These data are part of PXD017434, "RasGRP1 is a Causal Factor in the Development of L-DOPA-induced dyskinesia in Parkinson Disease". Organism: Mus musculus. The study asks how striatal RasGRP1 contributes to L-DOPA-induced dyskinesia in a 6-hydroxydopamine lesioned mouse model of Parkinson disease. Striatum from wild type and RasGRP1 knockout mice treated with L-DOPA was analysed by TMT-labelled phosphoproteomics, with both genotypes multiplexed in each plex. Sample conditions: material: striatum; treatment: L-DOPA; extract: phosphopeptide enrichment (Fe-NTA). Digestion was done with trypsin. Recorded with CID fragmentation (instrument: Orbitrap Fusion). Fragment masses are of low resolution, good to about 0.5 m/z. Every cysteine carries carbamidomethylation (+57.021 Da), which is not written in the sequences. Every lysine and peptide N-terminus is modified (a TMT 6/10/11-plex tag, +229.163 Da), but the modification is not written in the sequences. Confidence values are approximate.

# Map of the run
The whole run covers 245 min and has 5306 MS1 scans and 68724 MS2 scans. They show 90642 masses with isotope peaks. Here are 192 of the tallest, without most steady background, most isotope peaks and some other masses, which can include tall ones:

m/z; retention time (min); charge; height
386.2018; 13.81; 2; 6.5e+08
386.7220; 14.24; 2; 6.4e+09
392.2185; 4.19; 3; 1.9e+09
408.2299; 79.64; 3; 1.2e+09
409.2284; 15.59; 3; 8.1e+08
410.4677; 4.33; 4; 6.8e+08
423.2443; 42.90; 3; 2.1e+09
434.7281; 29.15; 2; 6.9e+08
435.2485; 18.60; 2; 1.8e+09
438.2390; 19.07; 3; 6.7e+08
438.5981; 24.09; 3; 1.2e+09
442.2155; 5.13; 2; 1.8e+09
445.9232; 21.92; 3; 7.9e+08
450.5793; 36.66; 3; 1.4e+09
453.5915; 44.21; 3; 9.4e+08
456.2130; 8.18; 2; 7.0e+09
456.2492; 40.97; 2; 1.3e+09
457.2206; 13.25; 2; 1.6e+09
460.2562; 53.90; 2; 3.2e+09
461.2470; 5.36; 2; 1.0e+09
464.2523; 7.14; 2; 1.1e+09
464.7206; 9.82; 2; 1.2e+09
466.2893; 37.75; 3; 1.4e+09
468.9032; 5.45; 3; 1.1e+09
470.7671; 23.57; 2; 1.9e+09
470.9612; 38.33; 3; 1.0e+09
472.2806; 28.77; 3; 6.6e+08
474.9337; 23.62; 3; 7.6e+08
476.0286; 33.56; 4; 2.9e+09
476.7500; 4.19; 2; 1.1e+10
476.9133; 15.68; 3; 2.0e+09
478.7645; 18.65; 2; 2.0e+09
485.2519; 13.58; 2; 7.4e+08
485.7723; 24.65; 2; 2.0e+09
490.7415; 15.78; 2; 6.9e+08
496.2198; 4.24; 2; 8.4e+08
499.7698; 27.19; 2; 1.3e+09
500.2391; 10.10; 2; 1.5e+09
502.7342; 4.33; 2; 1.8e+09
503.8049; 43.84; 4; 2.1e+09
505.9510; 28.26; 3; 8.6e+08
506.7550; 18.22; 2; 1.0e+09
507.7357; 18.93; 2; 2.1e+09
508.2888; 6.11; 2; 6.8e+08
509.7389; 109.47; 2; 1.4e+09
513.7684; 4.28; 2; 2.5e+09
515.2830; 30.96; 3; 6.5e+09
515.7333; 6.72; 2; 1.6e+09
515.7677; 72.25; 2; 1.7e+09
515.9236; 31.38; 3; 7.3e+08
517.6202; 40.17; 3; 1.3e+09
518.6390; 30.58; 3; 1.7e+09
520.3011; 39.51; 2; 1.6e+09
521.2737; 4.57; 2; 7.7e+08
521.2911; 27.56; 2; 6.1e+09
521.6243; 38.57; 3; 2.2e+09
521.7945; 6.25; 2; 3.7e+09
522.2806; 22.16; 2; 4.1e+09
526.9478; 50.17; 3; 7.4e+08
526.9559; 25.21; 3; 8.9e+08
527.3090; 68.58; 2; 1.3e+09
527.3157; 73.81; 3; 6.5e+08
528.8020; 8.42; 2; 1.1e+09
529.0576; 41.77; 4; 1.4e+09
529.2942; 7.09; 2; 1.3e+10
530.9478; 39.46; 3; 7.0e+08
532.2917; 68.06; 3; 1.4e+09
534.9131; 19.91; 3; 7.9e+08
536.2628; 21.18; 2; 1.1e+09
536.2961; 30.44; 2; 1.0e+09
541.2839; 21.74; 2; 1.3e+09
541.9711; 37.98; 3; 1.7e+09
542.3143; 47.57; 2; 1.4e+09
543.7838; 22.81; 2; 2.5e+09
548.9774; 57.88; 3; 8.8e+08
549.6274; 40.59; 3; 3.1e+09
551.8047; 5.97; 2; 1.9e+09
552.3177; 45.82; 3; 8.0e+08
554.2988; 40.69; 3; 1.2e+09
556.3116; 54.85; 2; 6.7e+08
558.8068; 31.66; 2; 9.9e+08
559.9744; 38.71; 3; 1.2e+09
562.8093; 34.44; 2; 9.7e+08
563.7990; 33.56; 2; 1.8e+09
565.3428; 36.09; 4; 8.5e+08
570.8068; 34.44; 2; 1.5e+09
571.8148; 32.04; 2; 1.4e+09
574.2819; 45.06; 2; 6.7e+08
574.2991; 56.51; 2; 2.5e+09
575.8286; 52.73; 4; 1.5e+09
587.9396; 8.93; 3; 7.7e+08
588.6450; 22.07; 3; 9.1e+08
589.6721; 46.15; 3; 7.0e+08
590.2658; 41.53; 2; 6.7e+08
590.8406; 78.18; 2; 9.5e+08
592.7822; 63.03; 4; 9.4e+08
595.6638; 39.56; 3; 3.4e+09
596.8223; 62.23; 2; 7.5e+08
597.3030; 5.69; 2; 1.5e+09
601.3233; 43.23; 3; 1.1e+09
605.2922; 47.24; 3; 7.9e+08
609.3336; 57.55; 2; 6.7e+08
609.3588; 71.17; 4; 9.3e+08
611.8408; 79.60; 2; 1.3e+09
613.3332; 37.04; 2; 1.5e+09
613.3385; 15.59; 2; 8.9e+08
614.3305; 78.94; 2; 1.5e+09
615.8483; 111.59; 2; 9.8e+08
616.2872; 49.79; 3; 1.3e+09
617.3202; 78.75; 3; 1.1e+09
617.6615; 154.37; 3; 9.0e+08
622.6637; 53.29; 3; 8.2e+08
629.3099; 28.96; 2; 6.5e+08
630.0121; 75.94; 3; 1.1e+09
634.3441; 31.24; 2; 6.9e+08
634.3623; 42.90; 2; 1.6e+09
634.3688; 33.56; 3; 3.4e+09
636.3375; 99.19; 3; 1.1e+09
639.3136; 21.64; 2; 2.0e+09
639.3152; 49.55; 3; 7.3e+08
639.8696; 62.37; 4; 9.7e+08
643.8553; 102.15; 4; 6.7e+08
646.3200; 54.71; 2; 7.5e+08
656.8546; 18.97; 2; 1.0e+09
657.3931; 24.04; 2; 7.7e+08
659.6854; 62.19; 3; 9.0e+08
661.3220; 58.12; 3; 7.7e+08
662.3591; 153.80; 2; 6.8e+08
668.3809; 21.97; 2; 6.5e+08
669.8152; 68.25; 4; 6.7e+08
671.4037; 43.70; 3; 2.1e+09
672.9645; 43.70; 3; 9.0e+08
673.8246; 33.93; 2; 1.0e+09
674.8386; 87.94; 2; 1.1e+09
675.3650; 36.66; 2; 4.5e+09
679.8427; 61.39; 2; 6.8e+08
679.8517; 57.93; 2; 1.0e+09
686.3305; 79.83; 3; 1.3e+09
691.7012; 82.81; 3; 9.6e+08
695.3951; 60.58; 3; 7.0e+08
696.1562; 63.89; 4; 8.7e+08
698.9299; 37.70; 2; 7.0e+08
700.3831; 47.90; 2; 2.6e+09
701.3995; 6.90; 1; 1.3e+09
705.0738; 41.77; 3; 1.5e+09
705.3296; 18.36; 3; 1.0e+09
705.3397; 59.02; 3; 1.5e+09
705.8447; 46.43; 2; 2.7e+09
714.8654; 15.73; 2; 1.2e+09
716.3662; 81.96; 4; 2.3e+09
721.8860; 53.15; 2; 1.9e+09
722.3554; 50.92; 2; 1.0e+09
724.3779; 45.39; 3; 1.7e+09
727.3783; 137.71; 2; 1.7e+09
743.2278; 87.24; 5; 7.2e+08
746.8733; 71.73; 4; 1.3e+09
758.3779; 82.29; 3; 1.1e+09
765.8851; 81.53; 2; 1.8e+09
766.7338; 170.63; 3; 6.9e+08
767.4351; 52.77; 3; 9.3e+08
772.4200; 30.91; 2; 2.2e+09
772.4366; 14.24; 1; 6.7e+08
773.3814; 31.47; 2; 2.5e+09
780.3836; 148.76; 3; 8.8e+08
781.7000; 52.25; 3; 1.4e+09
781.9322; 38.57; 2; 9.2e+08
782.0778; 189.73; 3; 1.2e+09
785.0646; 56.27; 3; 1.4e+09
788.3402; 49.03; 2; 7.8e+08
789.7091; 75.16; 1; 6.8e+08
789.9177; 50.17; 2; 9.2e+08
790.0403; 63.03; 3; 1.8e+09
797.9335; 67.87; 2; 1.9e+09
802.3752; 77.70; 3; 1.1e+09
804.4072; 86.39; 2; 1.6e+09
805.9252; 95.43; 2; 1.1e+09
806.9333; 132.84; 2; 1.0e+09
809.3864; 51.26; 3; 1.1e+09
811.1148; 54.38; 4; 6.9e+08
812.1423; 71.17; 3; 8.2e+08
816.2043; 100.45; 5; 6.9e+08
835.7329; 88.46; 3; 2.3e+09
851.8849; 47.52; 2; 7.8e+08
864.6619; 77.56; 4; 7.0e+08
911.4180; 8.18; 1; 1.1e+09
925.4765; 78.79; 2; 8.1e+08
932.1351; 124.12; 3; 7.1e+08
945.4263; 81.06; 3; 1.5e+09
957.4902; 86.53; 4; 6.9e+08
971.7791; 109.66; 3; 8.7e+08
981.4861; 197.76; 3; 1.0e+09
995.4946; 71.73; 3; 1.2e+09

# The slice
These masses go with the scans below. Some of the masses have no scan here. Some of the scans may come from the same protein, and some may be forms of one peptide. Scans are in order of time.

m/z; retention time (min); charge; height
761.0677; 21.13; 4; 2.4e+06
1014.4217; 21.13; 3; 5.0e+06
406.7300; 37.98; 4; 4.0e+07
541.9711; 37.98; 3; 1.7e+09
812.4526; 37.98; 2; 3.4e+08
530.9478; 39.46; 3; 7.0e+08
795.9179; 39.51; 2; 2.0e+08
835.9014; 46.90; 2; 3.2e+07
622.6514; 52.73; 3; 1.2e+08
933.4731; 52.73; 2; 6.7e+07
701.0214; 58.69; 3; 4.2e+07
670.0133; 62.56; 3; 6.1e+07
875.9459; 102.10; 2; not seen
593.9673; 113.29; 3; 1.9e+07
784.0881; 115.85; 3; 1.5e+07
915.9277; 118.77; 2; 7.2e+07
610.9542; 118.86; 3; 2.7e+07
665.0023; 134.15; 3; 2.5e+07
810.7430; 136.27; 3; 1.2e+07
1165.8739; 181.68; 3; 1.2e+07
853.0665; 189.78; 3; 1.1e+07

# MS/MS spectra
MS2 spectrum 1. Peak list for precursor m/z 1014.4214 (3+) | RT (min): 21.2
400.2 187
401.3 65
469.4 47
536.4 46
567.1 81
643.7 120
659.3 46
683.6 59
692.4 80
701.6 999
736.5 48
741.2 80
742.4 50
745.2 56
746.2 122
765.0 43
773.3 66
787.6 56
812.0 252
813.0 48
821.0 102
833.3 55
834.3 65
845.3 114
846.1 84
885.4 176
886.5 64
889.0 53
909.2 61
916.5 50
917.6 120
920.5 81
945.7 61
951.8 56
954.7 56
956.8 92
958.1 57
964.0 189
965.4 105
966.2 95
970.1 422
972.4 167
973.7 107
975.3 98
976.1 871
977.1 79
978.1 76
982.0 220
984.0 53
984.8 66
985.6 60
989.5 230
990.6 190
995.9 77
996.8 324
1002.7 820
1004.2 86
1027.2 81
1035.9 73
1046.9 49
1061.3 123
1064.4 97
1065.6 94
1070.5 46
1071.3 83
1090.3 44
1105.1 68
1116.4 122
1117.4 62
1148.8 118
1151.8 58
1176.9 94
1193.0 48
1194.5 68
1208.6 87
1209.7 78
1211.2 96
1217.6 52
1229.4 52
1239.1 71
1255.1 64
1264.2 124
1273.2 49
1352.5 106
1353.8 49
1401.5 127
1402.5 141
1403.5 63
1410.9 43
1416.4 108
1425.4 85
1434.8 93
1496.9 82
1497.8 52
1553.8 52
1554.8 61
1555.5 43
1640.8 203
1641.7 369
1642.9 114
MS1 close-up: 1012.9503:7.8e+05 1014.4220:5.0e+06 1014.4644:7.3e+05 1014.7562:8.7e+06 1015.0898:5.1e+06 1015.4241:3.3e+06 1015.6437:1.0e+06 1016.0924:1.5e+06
Top candidate: GGGGNSSSSGSGSGSGSGSPSTGSSGSSSS[Phospho]PGAR, 90%
Protein: Aspartyl/asparaginyl beta-hydroxylase (Asph, Q8BSY0)
Peak identities: 701.6 y15^2+, 812.0 b19-H2O^2+, 989.5 y23^2+, 982.0 p-H3PO4^3+, 1640.8 b19, 400.2 y4, 885.4 y9, 972.4 y10, 1401.5 y15, 1061.3 y25^2+, 1116.4 y12, 746.2 b7, 917.6 y21^2+, 1148.8 y27^2+, 845.3 y19^2+, 1352.5 b15, 821.0 b19^2+, 1064.4 b11, 1208.6 b13, 920.5 b9, 567.1 y5, 741.2 y7, 1209.7 b13 isotope, 1105.1 y26^2+, 1194.5 b28^2+, 773.3 y17^2+, 886.5 y9 isotope, 1117.4 y12 isotope, 1554.8 b18 isotope, 833.3 b8, 984.0 y24-H3PO4^2+, 889.0 y20^2+, 1553.8 b18, 1217.6 y13, 742.4 y7 isotope, 469.4 y5-H3PO4, 659.3 b6

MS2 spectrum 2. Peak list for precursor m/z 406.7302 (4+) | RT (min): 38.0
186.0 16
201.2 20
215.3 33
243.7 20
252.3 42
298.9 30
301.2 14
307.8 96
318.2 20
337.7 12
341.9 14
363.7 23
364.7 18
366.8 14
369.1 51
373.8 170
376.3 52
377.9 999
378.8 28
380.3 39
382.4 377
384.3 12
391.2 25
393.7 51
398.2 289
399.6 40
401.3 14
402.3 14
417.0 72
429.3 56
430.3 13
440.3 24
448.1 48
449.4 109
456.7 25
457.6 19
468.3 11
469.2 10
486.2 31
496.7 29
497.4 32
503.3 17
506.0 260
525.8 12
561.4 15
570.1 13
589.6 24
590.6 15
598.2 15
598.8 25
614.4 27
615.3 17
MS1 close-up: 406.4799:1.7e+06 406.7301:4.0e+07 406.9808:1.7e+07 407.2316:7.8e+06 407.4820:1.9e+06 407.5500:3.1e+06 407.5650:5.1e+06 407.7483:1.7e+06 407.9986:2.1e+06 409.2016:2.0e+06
Top candidate: AQGQIRS[Phospho]PTK, 90% or AQGQIRSPT[Phospho]K, 10%
Too few site-determining ions to place the modification firmly.
Protein: Adenylyl cyclase-associated protein 2 (Cap2, Q9CYT6)
Peak identities for the first candidate: 382.4 p-H3PO4^4+, 506.0 y6^2+, 449.4 y5^2+, 307.8 b4^2+, 429.3 b2, 376.3 y1, 486.2 b3, 614.4 b4, 430.3 b2 isotope

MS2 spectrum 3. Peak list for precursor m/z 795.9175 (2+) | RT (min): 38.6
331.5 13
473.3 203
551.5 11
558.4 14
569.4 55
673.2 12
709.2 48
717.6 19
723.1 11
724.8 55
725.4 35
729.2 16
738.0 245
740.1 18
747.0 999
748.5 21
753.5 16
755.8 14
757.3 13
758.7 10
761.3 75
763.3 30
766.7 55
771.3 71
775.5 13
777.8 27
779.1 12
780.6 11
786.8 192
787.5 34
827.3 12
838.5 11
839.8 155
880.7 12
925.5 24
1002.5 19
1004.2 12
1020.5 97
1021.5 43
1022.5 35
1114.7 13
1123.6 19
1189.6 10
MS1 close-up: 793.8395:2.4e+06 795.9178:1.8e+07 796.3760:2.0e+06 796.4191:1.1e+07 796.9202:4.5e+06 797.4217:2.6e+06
Top candidate: THTPSPTS[Phospho]PK, 90% or THTPSPT[Phospho]SPK, 5%
Too few site-determining ions to place the modification firmly.
Protein: Adenylyl cyclase-associated protein 2 (Cap2, Q9CYT6)
Peak identities for the first candidate: 747.0 p-H3PO4^2+, 473.3 y2, 786.8 p-H2O^2+, 1020.5 b8-H3PO4, 569.4 b3, 1021.5 b8-H3PO4 isotope, 725.4 a5, 925.5 y6, 753.5 b5

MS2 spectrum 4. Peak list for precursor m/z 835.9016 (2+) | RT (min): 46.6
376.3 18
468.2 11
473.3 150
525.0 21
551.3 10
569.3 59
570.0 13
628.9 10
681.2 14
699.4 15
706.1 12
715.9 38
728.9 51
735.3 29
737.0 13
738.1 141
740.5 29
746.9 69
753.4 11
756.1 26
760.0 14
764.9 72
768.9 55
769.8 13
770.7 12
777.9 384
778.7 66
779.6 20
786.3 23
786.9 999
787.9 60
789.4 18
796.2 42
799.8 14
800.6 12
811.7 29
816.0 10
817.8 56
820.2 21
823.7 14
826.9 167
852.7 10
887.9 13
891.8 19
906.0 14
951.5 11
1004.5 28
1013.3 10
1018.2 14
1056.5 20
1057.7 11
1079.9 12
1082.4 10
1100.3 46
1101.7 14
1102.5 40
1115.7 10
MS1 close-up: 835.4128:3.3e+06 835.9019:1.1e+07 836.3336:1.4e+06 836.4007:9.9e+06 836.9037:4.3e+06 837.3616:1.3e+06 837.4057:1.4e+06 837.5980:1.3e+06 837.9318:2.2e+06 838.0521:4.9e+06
Top candidate: THTPS[Phospho]PTS[Phospho]PK, 75% or THTPSPT[Phospho]S[Phospho]PK, 15% or THTPS[Phospho]PT[Phospho]SPK, 10%
Too few site-determining ions to place the modification firmly.
Protein: Adenylyl cyclase-associated protein 2 (Cap2, Q9CYT6)
Peak identities for the first candidate: 786.9 p-H3PO4^2+, 826.9 p-H2O^2+, 473.3 y2, 569.3 b3, 1100.3 b8-H3PO4, 1102.5 y7, 735.3 b5-H3PO4, 740.5 y5-H3PO4, 1004.5 y7-H3PO4

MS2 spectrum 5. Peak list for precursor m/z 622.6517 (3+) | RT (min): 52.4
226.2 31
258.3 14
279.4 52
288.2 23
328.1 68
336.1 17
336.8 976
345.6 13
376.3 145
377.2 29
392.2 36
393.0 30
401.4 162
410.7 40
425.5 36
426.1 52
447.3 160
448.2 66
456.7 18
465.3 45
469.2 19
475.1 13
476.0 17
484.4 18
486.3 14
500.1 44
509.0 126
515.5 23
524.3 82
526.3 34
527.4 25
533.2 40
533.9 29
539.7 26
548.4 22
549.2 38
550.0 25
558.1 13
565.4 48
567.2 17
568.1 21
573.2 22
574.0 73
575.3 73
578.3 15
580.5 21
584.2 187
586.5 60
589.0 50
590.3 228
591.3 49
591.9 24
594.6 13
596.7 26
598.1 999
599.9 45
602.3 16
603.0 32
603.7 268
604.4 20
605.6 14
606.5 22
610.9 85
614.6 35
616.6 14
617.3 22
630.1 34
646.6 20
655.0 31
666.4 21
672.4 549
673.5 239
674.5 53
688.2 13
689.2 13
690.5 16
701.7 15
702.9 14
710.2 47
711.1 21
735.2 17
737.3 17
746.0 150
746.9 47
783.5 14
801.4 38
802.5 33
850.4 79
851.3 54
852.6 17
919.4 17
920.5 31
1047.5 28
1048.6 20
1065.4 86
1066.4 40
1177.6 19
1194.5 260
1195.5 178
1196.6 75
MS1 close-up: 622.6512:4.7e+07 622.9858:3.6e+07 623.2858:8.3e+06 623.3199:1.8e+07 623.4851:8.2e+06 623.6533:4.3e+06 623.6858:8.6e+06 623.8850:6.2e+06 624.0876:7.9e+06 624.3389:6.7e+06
Top candidate: AAAT[Phospho]PESQEPQAK, 99%
Protein: MARCKS-related protein (Marcksl1, P28667)
Peak identities: 598.1 b9^2+, 336.8 y4^2+, 672.4 y4, 1194.5 b9, 673.5 y4 isotope, 590.3 p-H3PO4^3+, 1195.5 b9 isotope, 401.4 y5^2+, 447.3 y2, 746.0 b12^2+, 376.3 y1, 509.0 y7^2+, 1065.4 b8, 524.3 b8-H2O^2+, 850.4 b6, 575.3 y3, 448.2 y2 isotope, 851.3 b6 isotope, 465.3 y6^2+, 533.2 b8^2+, 1066.4 b8 isotope, 801.4 y5, 526.3 b4-H3PO4, 377.2 y1 isotope, 1047.5 b8-H2O, 288.2 y3^2+, 1048.6 b8-H2O isotope

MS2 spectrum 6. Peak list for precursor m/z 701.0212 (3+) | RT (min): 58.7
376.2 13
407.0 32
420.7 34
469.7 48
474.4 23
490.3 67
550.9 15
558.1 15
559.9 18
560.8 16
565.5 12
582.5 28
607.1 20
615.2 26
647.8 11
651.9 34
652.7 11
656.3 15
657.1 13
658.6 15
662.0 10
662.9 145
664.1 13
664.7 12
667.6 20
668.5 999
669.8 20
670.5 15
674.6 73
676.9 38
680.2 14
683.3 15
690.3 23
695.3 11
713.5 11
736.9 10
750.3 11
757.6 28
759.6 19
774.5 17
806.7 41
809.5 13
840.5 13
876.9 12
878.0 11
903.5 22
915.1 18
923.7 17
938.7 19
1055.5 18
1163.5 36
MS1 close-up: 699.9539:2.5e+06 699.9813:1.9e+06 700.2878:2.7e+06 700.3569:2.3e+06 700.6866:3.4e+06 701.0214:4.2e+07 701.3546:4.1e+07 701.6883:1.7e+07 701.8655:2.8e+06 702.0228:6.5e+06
Top candidate: S[Phospho]REQQPYEGNINK, 99%
Protein: Leucine-rich repeat-containing protein 7 (Lrrc7, Q80TE7)
Peak identities: 668.5 p-H3PO4^3+, 490.3 y2, 806.7 b11^2+, 1163.5 y8, 420.7 b5-H3PO4^2+, 757.6 b11-H3PO4^2+, 582.5 y8^2+, 615.2 b8-H3PO4^2+, 903.5 y6

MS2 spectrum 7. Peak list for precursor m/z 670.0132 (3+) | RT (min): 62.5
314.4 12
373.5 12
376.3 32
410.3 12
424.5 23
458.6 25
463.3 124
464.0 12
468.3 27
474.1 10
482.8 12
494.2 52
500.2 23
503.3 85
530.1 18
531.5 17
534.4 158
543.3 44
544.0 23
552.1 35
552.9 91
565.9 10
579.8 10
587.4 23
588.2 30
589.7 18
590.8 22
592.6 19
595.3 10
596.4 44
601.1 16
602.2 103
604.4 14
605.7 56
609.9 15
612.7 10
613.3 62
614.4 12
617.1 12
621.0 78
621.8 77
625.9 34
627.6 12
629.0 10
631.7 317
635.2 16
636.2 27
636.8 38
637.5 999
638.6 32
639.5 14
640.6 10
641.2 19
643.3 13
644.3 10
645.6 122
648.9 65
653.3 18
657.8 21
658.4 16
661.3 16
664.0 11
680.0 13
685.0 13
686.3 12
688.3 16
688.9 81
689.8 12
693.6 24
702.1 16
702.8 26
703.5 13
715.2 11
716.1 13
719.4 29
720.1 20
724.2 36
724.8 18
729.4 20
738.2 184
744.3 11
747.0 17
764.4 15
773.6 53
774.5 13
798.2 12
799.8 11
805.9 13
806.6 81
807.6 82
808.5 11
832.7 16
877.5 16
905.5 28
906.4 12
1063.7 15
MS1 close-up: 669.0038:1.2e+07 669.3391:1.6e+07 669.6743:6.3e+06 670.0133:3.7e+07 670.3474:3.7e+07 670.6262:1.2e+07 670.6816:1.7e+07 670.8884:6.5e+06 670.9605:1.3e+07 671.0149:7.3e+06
Top candidate: S[Phospho]NSLPHSAVSNAASK, 60% or SNS[Phospho]LPHSAVSNAASK, 35%
Too few site-determining ions to place the modification firmly.
Protein: WD repeat-containing protein 20 (Wdr20, Q3UWE6)
Peak identities for the first candidate: 637.5 p-H3PO4^3+, 738.2 b12^2+, 534.4 y3, 463.3 y2, 645.6 b10^2+, 602.2 b9^2+, 503.3 b8-H3PO4^2+, 806.6 y6 or y14^2+, 688.9 b12-H3PO4^2+, 613.3 b4-H3PO4, 773.6 b13^2+, 596.4 b10-H3PO4^2+, 376.3 y1, 905.5 y7, 424.5 b6-H3PO4^2+, 587.4 y4-H2O, 614.4 b4-H3PO4 isotope, 906.4 y7 isotope

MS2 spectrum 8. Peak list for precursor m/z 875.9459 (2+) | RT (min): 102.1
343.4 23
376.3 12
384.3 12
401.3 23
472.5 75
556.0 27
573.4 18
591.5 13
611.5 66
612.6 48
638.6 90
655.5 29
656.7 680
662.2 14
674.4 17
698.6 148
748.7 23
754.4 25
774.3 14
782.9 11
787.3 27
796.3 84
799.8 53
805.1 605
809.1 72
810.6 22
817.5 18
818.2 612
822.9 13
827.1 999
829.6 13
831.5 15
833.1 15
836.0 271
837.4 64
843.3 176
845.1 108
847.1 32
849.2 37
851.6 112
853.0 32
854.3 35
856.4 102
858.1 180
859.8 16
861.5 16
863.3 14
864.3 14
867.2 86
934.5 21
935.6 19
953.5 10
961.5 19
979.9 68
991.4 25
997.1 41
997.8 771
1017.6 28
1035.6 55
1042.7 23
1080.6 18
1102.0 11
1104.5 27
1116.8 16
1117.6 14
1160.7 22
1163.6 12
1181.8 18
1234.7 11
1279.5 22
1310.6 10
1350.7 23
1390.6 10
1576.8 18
Top candidate: LETT[Phospho]PTTSPLPER, 95%
Protein: Leucine-rich repeat-containing protein 7 (Lrrc7, Q80TE7)
Peak identities: 827.1 p-H3PO4^2+, 997.8 y9, 656.7 b4-H3PO4, 698.6 y6, 851.6 b5, 867.2 p-H2O^2+, 472.5 b2, 979.9 y9-H2O, 611.5 y5, 1035.6 b7-H2O, 799.8 y7, 754.4 b4, 1042.7 b8-H3PO4, 343.4 b1, 401.3 y3, 1160.7 y10-H2O, 1181.8 y11-H3PO4

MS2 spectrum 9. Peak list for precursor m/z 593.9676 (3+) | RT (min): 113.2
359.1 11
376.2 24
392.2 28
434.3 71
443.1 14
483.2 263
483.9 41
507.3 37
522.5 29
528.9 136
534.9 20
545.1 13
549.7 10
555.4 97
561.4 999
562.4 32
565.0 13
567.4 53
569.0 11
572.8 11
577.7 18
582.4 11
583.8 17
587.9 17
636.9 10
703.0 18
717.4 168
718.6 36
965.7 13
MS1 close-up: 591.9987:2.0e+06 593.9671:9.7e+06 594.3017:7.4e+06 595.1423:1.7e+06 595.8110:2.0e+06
Top candidate: S[Phospho]TERLS[Phospho]PLMK, 70% or ST[Phospho]ERLS[Phospho]PLMK, 30%
Too few site-determining ions to place the modification firmly.
Protein: Leucine-rich repeat-containing protein 7 (Lrrc7, Q80TE7)
Peak identities for the first candidate: 561.4 p-H3PO4^3+, 483.2 b6-H3PO4^2+, 717.4 y4, 507.3 y2, 718.6 y4 isotope, 392.2 b4^2+, 376.2 y1

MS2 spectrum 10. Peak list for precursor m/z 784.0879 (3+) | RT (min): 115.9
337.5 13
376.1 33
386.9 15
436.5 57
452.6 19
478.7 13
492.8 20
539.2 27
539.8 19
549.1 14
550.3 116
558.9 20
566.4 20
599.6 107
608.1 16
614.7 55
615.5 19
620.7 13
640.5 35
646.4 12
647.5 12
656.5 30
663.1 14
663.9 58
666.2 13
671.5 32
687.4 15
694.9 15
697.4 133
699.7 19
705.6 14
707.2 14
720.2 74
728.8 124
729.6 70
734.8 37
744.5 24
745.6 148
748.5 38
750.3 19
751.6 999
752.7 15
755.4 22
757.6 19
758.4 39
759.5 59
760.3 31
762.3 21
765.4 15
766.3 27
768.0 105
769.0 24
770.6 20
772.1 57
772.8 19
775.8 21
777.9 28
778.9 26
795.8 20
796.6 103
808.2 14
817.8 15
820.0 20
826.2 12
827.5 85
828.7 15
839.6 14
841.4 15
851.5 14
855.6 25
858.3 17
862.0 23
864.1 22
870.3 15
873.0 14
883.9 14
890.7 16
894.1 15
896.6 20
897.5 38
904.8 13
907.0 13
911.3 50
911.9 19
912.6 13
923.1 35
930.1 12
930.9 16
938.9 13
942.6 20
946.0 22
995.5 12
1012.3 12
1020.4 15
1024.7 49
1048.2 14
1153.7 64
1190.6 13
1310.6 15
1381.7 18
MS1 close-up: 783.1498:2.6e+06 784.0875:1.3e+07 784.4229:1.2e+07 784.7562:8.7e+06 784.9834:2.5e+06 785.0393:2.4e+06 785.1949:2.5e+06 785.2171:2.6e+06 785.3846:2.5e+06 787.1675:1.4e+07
Top candidate: KSQS[Phospho]IDEIDVGTYK, 55% or KS[Phospho]QSIDEIDVGTYK, 40%
Too few site-determining ions to place the modification firmly.
Protein: Leucine-rich repeat-containing protein 7 (Lrrc7, Q80TE7)
Peak identities for the first candidate: 751.6 p-H3PO4^3+, 697.4 y4, 728.8 b9-H3PO4^2+, 550.3 b6-H3PO4^2+, 599.6 b6^2+, 796.6 y5, 827.5 b10^2+, 1153.7 y8, 663.9 b7^2+, 436.5 b4-H3PO4^2+, 1024.7 y7, 640.5 y3, 671.5 b8-H3PO4^2+, 656.5 b2-H2O, 492.8 b5-H3PO4^2+

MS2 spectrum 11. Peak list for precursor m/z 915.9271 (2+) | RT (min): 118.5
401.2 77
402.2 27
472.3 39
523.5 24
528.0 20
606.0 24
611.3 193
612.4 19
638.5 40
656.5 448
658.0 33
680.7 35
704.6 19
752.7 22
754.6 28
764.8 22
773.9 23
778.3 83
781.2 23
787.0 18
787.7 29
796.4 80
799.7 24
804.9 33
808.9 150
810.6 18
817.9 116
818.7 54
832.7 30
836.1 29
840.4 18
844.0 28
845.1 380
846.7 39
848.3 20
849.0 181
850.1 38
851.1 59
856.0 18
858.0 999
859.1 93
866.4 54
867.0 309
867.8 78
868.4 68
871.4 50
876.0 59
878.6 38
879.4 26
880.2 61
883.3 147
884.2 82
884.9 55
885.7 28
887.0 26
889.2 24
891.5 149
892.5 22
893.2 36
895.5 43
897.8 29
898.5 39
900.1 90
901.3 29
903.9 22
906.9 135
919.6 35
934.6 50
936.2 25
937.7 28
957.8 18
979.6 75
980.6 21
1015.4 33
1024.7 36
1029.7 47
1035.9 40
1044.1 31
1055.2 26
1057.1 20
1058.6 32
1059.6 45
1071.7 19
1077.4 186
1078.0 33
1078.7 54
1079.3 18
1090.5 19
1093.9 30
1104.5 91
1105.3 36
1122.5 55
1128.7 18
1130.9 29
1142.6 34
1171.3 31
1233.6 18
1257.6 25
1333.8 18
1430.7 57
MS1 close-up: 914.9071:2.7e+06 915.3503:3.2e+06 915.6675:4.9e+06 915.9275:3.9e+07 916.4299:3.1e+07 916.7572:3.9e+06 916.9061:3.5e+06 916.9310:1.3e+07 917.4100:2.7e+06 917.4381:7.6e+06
Relative to scan 8, the neutral mass is about 79.96 Da heavier. Recurring here: scan 8's b2, y3 and y5. Shifted by that mass: scan 8's y6 to 778.3, y7 to 879.4, y9 to 1077.4.
Top candidate: LETT[Phospho]PTTS[Phospho]PLPER, 85% or LET[Phospho]TPTTS[Phospho]PLPER, 10%
Too few site-determining ions to place the modification firmly.
Protein: Leucine-rich repeat-containing protein 7 (Lrrc7, Q80TE7)
Peak identities for the first candidate: 656.5 b4-H3PO4, 867.0 p-H3PO4^2+, 611.3 y5, 1077.4 y9, 906.9 p-H2O^2+, 778.3 y6, 401.2 y3, 979.6 y9-H3PO4, 1430.7 b10, 1122.5 b8-H3PO4, 472.3 b2, 402.2 y3 isotope, 879.4 y7, 980.6 y9-H3PO4 isotope, 612.4 y5 isotope

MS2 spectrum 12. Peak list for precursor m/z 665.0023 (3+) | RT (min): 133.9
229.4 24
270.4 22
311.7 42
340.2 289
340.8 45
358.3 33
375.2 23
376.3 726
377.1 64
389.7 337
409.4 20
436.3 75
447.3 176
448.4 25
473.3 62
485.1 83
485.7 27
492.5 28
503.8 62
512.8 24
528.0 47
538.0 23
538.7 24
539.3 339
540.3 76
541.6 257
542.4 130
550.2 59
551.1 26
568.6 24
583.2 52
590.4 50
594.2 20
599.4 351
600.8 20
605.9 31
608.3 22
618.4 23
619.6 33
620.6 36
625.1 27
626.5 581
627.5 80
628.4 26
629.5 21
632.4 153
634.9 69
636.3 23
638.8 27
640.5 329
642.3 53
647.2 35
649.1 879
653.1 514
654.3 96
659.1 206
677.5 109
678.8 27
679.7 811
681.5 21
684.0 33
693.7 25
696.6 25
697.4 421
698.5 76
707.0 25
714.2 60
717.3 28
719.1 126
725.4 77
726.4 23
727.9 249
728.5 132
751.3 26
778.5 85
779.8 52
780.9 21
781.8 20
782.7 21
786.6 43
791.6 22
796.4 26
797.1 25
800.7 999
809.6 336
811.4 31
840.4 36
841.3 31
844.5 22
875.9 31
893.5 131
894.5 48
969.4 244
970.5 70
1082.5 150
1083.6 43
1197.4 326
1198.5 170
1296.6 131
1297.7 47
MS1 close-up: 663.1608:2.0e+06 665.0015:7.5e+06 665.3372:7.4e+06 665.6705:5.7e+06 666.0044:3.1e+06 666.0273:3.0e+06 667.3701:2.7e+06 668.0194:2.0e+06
Top candidate: S[Phospho]QSIDEIDVGTYK, 70% or SQS[Phospho]IDEIDVGTYK, 25%
Too few site-determining ions to place the modification firmly.
Protein: Leucine-rich repeat-containing protein 7 (Lrrc7, Q80TE7)
Peak identities for the first candidate: 800.7 b12-H2O^2+, 649.1 b9^2+, 376.3 y1, 697.4 y4, 599.4 b8^2+, 539.3 y2, 809.6 b12^2+, 640.5 y3, 1197.4 b8, 541.6 b7^2+, 727.9 b11^2+, 969.4 b6, 659.1 p-H2O^3+, 447.3 y6-H2O^2+, 1198.5 b8 isotope, 632.4 p-H3PO4^3+, 1082.5 b7, 893.5 y6-H2O, 1296.6 b9, 719.1 b11-H2O^2+, 677.5 b10^2+, 778.5 y5-H2O, 485.1 b6^2+, 725.4 b4, 698.5 y4 isotope, 540.3 y2 isotope, 436.3 b6-H3PO4^2+, 970.5 b6 isotope, 634.9 y9^2+, 377.1 y1 isotope, 1297.7 b9 isotope, 1083.6 b7 isotope, 840.4 b5, 678.8 b11-H3PO4^2+, 796.4 y5, 512.8 y7^2+, 726.4 b4 isotope

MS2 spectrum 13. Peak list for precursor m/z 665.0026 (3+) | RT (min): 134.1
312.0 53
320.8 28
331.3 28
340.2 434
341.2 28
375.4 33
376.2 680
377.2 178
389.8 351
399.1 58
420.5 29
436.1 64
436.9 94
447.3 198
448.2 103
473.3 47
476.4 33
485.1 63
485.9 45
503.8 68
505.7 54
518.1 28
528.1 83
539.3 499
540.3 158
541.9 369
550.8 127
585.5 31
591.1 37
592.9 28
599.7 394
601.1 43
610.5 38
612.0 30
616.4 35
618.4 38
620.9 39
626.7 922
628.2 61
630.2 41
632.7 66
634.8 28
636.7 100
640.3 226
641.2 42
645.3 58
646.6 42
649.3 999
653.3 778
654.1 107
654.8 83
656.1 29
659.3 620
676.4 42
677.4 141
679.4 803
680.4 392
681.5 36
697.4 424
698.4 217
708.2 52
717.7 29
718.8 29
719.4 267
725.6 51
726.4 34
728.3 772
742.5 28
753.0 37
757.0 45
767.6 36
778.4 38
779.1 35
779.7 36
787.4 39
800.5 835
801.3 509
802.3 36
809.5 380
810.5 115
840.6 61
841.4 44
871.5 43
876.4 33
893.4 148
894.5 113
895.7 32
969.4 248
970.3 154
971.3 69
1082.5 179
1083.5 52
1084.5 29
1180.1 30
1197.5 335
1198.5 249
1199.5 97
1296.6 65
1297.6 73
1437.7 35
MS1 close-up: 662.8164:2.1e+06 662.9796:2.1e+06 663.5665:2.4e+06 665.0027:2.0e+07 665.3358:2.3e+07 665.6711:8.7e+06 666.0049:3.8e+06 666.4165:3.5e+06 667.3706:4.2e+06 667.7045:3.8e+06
Top candidate: SQS[Phospho]IDEIDVGTYK, 60% or S[Phospho]QSIDEIDVGTYK, 40%
Too few site-determining ions to place the modification firmly.
Protein: Leucine-rich repeat-containing protein 7 (Lrrc7, Q80TE7)
Peak identities for the first candidate: 649.3 b9^2+, 800.5 b12-H2O^2+, 728.3 b11^2+, 376.2 y1, 659.3 p-H2O^3+, 539.3 y2, 697.4 y4, 599.7 b8^2+ or b9-H3PO4^2+, 809.5 b12^2+, 541.9 b7^2+, 1197.5 b8, 1198.5 b8 isotope, 969.4 b6, 640.3 y3, 698.4 y4 isotope, 447.3 y6-H2O^2+, 1082.5 b7, 377.2 y1 isotope, 540.3 y2 isotope, 970.3 b6 isotope, 677.4 b10^2+, 1296.6 b9, 1083.5 b7 isotope, 871.5 b6-H3PO4, 641.2 y3 isotope, 778.4 y5-H2O, 1437.7 b11-NH3, 742.5 b5-H3PO4, 634.8 y9^2+

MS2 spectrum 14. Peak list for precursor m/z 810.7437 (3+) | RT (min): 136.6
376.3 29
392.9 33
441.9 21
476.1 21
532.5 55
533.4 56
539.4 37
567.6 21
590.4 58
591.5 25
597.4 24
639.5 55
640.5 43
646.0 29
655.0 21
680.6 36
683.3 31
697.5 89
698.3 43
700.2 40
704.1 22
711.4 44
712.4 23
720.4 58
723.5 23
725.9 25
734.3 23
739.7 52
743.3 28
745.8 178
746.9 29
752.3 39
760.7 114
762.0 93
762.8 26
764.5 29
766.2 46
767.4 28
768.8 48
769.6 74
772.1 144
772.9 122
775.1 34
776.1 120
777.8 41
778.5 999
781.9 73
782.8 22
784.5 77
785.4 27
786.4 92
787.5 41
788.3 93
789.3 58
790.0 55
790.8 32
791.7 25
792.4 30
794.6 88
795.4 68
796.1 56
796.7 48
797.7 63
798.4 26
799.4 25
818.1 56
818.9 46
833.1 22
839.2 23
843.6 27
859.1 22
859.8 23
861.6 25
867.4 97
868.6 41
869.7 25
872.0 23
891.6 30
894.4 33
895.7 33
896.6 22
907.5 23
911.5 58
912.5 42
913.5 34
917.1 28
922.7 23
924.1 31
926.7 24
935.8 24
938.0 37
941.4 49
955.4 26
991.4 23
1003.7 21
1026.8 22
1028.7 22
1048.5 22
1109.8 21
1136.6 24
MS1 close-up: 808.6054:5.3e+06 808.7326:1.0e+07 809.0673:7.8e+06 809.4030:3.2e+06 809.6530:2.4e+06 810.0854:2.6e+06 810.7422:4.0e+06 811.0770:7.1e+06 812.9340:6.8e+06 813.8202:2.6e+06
Top candidate: KS[Phospho]QS[Phospho]IDEIDVGTYK, 99%
Protein: Leucine-rich repeat-containing protein 7 (Lrrc7, Q80TE7)
Peak identities: 778.5 p-H3PO4^3+, 760.7 b8^2+, 867.4 b10^2+, 697.5 y4, 784.5 b3-H3PO4, 911.5 y6, 698.3 y4 isotope, 912.5 y6 isotope, 539.4 y2, 376.3 y1, 785.4 b3-H3PO4 isotope

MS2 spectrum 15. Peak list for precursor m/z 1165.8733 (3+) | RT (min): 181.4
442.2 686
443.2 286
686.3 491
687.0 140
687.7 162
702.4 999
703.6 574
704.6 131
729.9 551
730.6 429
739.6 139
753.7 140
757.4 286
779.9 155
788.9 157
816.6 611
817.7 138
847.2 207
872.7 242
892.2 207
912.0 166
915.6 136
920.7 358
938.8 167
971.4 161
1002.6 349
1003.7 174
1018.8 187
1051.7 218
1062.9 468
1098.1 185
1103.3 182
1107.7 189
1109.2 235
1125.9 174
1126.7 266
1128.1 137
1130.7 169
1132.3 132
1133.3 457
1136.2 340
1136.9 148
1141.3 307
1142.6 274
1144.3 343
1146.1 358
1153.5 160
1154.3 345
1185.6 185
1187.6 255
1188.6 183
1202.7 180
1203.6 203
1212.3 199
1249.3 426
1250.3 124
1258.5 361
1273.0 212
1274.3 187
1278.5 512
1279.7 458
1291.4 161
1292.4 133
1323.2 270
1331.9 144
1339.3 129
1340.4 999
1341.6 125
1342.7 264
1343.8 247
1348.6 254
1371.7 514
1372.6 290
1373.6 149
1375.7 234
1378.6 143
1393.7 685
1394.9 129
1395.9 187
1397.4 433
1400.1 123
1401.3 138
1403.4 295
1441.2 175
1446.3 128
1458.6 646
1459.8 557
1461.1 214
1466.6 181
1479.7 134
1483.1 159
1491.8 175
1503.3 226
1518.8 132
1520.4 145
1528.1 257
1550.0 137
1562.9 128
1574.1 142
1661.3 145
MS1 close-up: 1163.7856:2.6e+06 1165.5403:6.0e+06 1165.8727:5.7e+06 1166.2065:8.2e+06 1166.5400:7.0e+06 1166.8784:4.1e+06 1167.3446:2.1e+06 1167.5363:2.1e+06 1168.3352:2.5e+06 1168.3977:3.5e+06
Top candidate: TPSQQS[Phospho]NILDN[Deamidated]GQEDVSPSGQWNPYPLGR via the M+1 peak, 75% or TPSQQS[Phospho]NILDNGQ[Deamidated]EDVSPSGQWNPYPLGR via the M+1 peak, 5% or TPSQQS[Phospho]N[Deamidated]ILDNGQEDVSPSGQWNPYPLGR via the M+1 peak, 5%
Protein: Leucine-rich repeat-containing protein 7 (Lrrc7, Q80TE7)
Peak identities for the first candidate: 702.4 y6, 1340.4 b22^2+, 442.2 y4, 1393.7 b10, 1458.6 y13, 816.6 y7, 703.6 y6 isotope, 1459.8 y13 isotope, 729.9 y13^2+, 1371.7 y12, 1278.5 b9, 686.3 y12^2+, 1062.9 b17^2+, 1279.7 b9 isotope, 1133.3 p-H3PO4^3+, 1397.4 b23^2+, 920.7 b15-H3PO4^2+, 1002.6 y8, 1154.3 b19^2+, 1372.6 y12 isotope, 1187.6 y10, 1109.2 y20^2+, 1375.7 b10-H2O, 1051.7 y19^2+, 1188.6 y10 isotope, 1003.7 y8 isotope, 1130.7 y9, 912.0 b14^2+, 1291.4 b22-H3PO4^2+, 817.7 y7 isotope, 1394.9 b10 isotope

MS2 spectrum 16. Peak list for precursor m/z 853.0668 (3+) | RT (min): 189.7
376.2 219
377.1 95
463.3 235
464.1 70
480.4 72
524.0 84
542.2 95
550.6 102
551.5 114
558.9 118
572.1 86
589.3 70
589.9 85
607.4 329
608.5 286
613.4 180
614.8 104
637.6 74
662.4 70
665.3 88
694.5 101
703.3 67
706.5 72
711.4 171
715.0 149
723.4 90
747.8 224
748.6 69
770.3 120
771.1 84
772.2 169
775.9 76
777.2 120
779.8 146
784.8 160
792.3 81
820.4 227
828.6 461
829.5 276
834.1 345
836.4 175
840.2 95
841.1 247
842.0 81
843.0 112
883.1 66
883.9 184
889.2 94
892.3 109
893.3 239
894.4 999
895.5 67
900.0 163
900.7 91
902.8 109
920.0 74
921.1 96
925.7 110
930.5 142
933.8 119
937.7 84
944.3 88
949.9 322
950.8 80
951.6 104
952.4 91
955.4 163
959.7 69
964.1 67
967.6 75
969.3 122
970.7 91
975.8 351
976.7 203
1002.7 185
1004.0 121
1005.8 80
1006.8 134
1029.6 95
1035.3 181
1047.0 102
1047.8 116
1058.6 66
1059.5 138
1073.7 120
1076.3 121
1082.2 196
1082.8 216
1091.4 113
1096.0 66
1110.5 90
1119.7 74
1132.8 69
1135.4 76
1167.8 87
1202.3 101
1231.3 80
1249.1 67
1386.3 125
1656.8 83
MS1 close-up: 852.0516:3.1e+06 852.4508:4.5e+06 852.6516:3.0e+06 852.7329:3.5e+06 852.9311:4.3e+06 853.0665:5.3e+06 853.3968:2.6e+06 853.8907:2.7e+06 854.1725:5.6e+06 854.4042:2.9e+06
Top candidate: SQS[Phospho]VPMLDDEMLMYGSSK via the M+1 peak, 60% or S[Phospho]QSVPMLDDEMLMYGSSK via the M+1 peak, 25% or SQ[Deamidated]S[Phospho]VPMLDDEMLMYGSSK, 10%
Protein: Leucine-rich repeat-containing protein 7 (Lrrc7, Q80TE7)
Peak identities for the first candidate: 894.4 b13^2+, 828.6 b12^2+, 975.8 b14^2+, 607.4 y4, 463.3 y2, 820.4 p-H3PO4^3+, 376.2 y1, 1082.2 b17-H2O^2+, 613.4 b4-H3PO4, 711.4 b4, 772.2 b11^2+, 1004.0 b15^2+, 770.3 y5, 706.5 b10^2+, 589.3 y4-H2O, 464.1 y2 isotope, 964.1 y15-H2O^2+

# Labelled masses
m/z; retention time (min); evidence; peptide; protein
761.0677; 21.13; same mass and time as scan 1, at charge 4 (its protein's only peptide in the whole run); GGGGNSSSSGSGSGSGSGSPSTGSSGSSSS[Phospho]PGAR; Asph (rests on one peptide)
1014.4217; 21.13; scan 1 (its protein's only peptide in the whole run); GGGGNSSSSGSGSGSGSGSPSTGSSGSSSS[Phospho]PGAR; Asph (rests on one peptide)
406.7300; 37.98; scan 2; AQGQIRS[Phospho]PTK (site uncertain); Cap2
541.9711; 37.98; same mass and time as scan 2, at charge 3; AQGQIRS[Phospho]PTK (site uncertain); Cap2
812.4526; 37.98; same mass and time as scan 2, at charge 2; AQGQIRS[Phospho]PTK (site uncertain); Cap2
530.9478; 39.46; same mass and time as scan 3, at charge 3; THTPSPTS[Phospho]PK (site uncertain); Cap2
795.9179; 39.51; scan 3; THTPSPTS[Phospho]PK (site uncertain); Cap2
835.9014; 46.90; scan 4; THTPS[Phospho]PTS[Phospho]PK (site uncertain); Cap2
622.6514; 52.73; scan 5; AAAT[Phospho]PESQEPQAK; Marcksl1
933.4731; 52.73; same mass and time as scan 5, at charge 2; AAAT[Phospho]PESQEPQAK; Marcksl1
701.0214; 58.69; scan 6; S[Phospho]REQQPYEGNINK; Lrrc7
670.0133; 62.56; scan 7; S[Phospho]NSLPHSAVSNAASK (site uncertain); Wdr20
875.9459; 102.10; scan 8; LETT[Phospho]PTTSPLPER; Lrrc7
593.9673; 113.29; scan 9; S[Phospho]TERLS[Phospho]PLMK (site uncertain); Lrrc7
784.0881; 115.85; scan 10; KSQS[Phospho]IDEIDVGTYK (site uncertain); Lrrc7
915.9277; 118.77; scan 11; LETT[Phospho]PTTS[Phospho]PLPER (site uncertain); Lrrc7
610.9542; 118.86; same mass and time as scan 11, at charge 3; LETT[Phospho]PTTS[Phospho]PLPER (site uncertain); Lrrc7
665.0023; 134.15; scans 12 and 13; S[Phospho]QSIDEIDVGTYK (site uncertain); Lrrc7
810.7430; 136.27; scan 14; KS[Phospho]QS[Phospho]IDEIDVGTYK; Lrrc7
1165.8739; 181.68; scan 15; TPSQQS[Phospho]NILDN[Deamidated]GQEDVSPSGQWNPYPLGR via the M+1 peak (uncertain); Lrrc7
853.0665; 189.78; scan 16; SQS[Phospho]VPMLDDEMLMYGSSK via the M+1 peak (modification uncertain); Lrrc7

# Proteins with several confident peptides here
- Scans 2, 3 and 4: 2 peptides of Adenylyl cyclase-associated protein 2 (Cap2, Q9CYT6). These scans cover residues 294-313 of its 476 residues.
- Scans 6, 8, 9, 10, 11, 12, 13, 14, 15 and 16: 7 peptides of Leucine-rich repeat-containing protein 7 (Lrrc7, Q80TE7). These scans cover residues 862-874, 928-937, 946-959, 997-1014, 1286-1314 and 1343-1355 of its 1490 residues.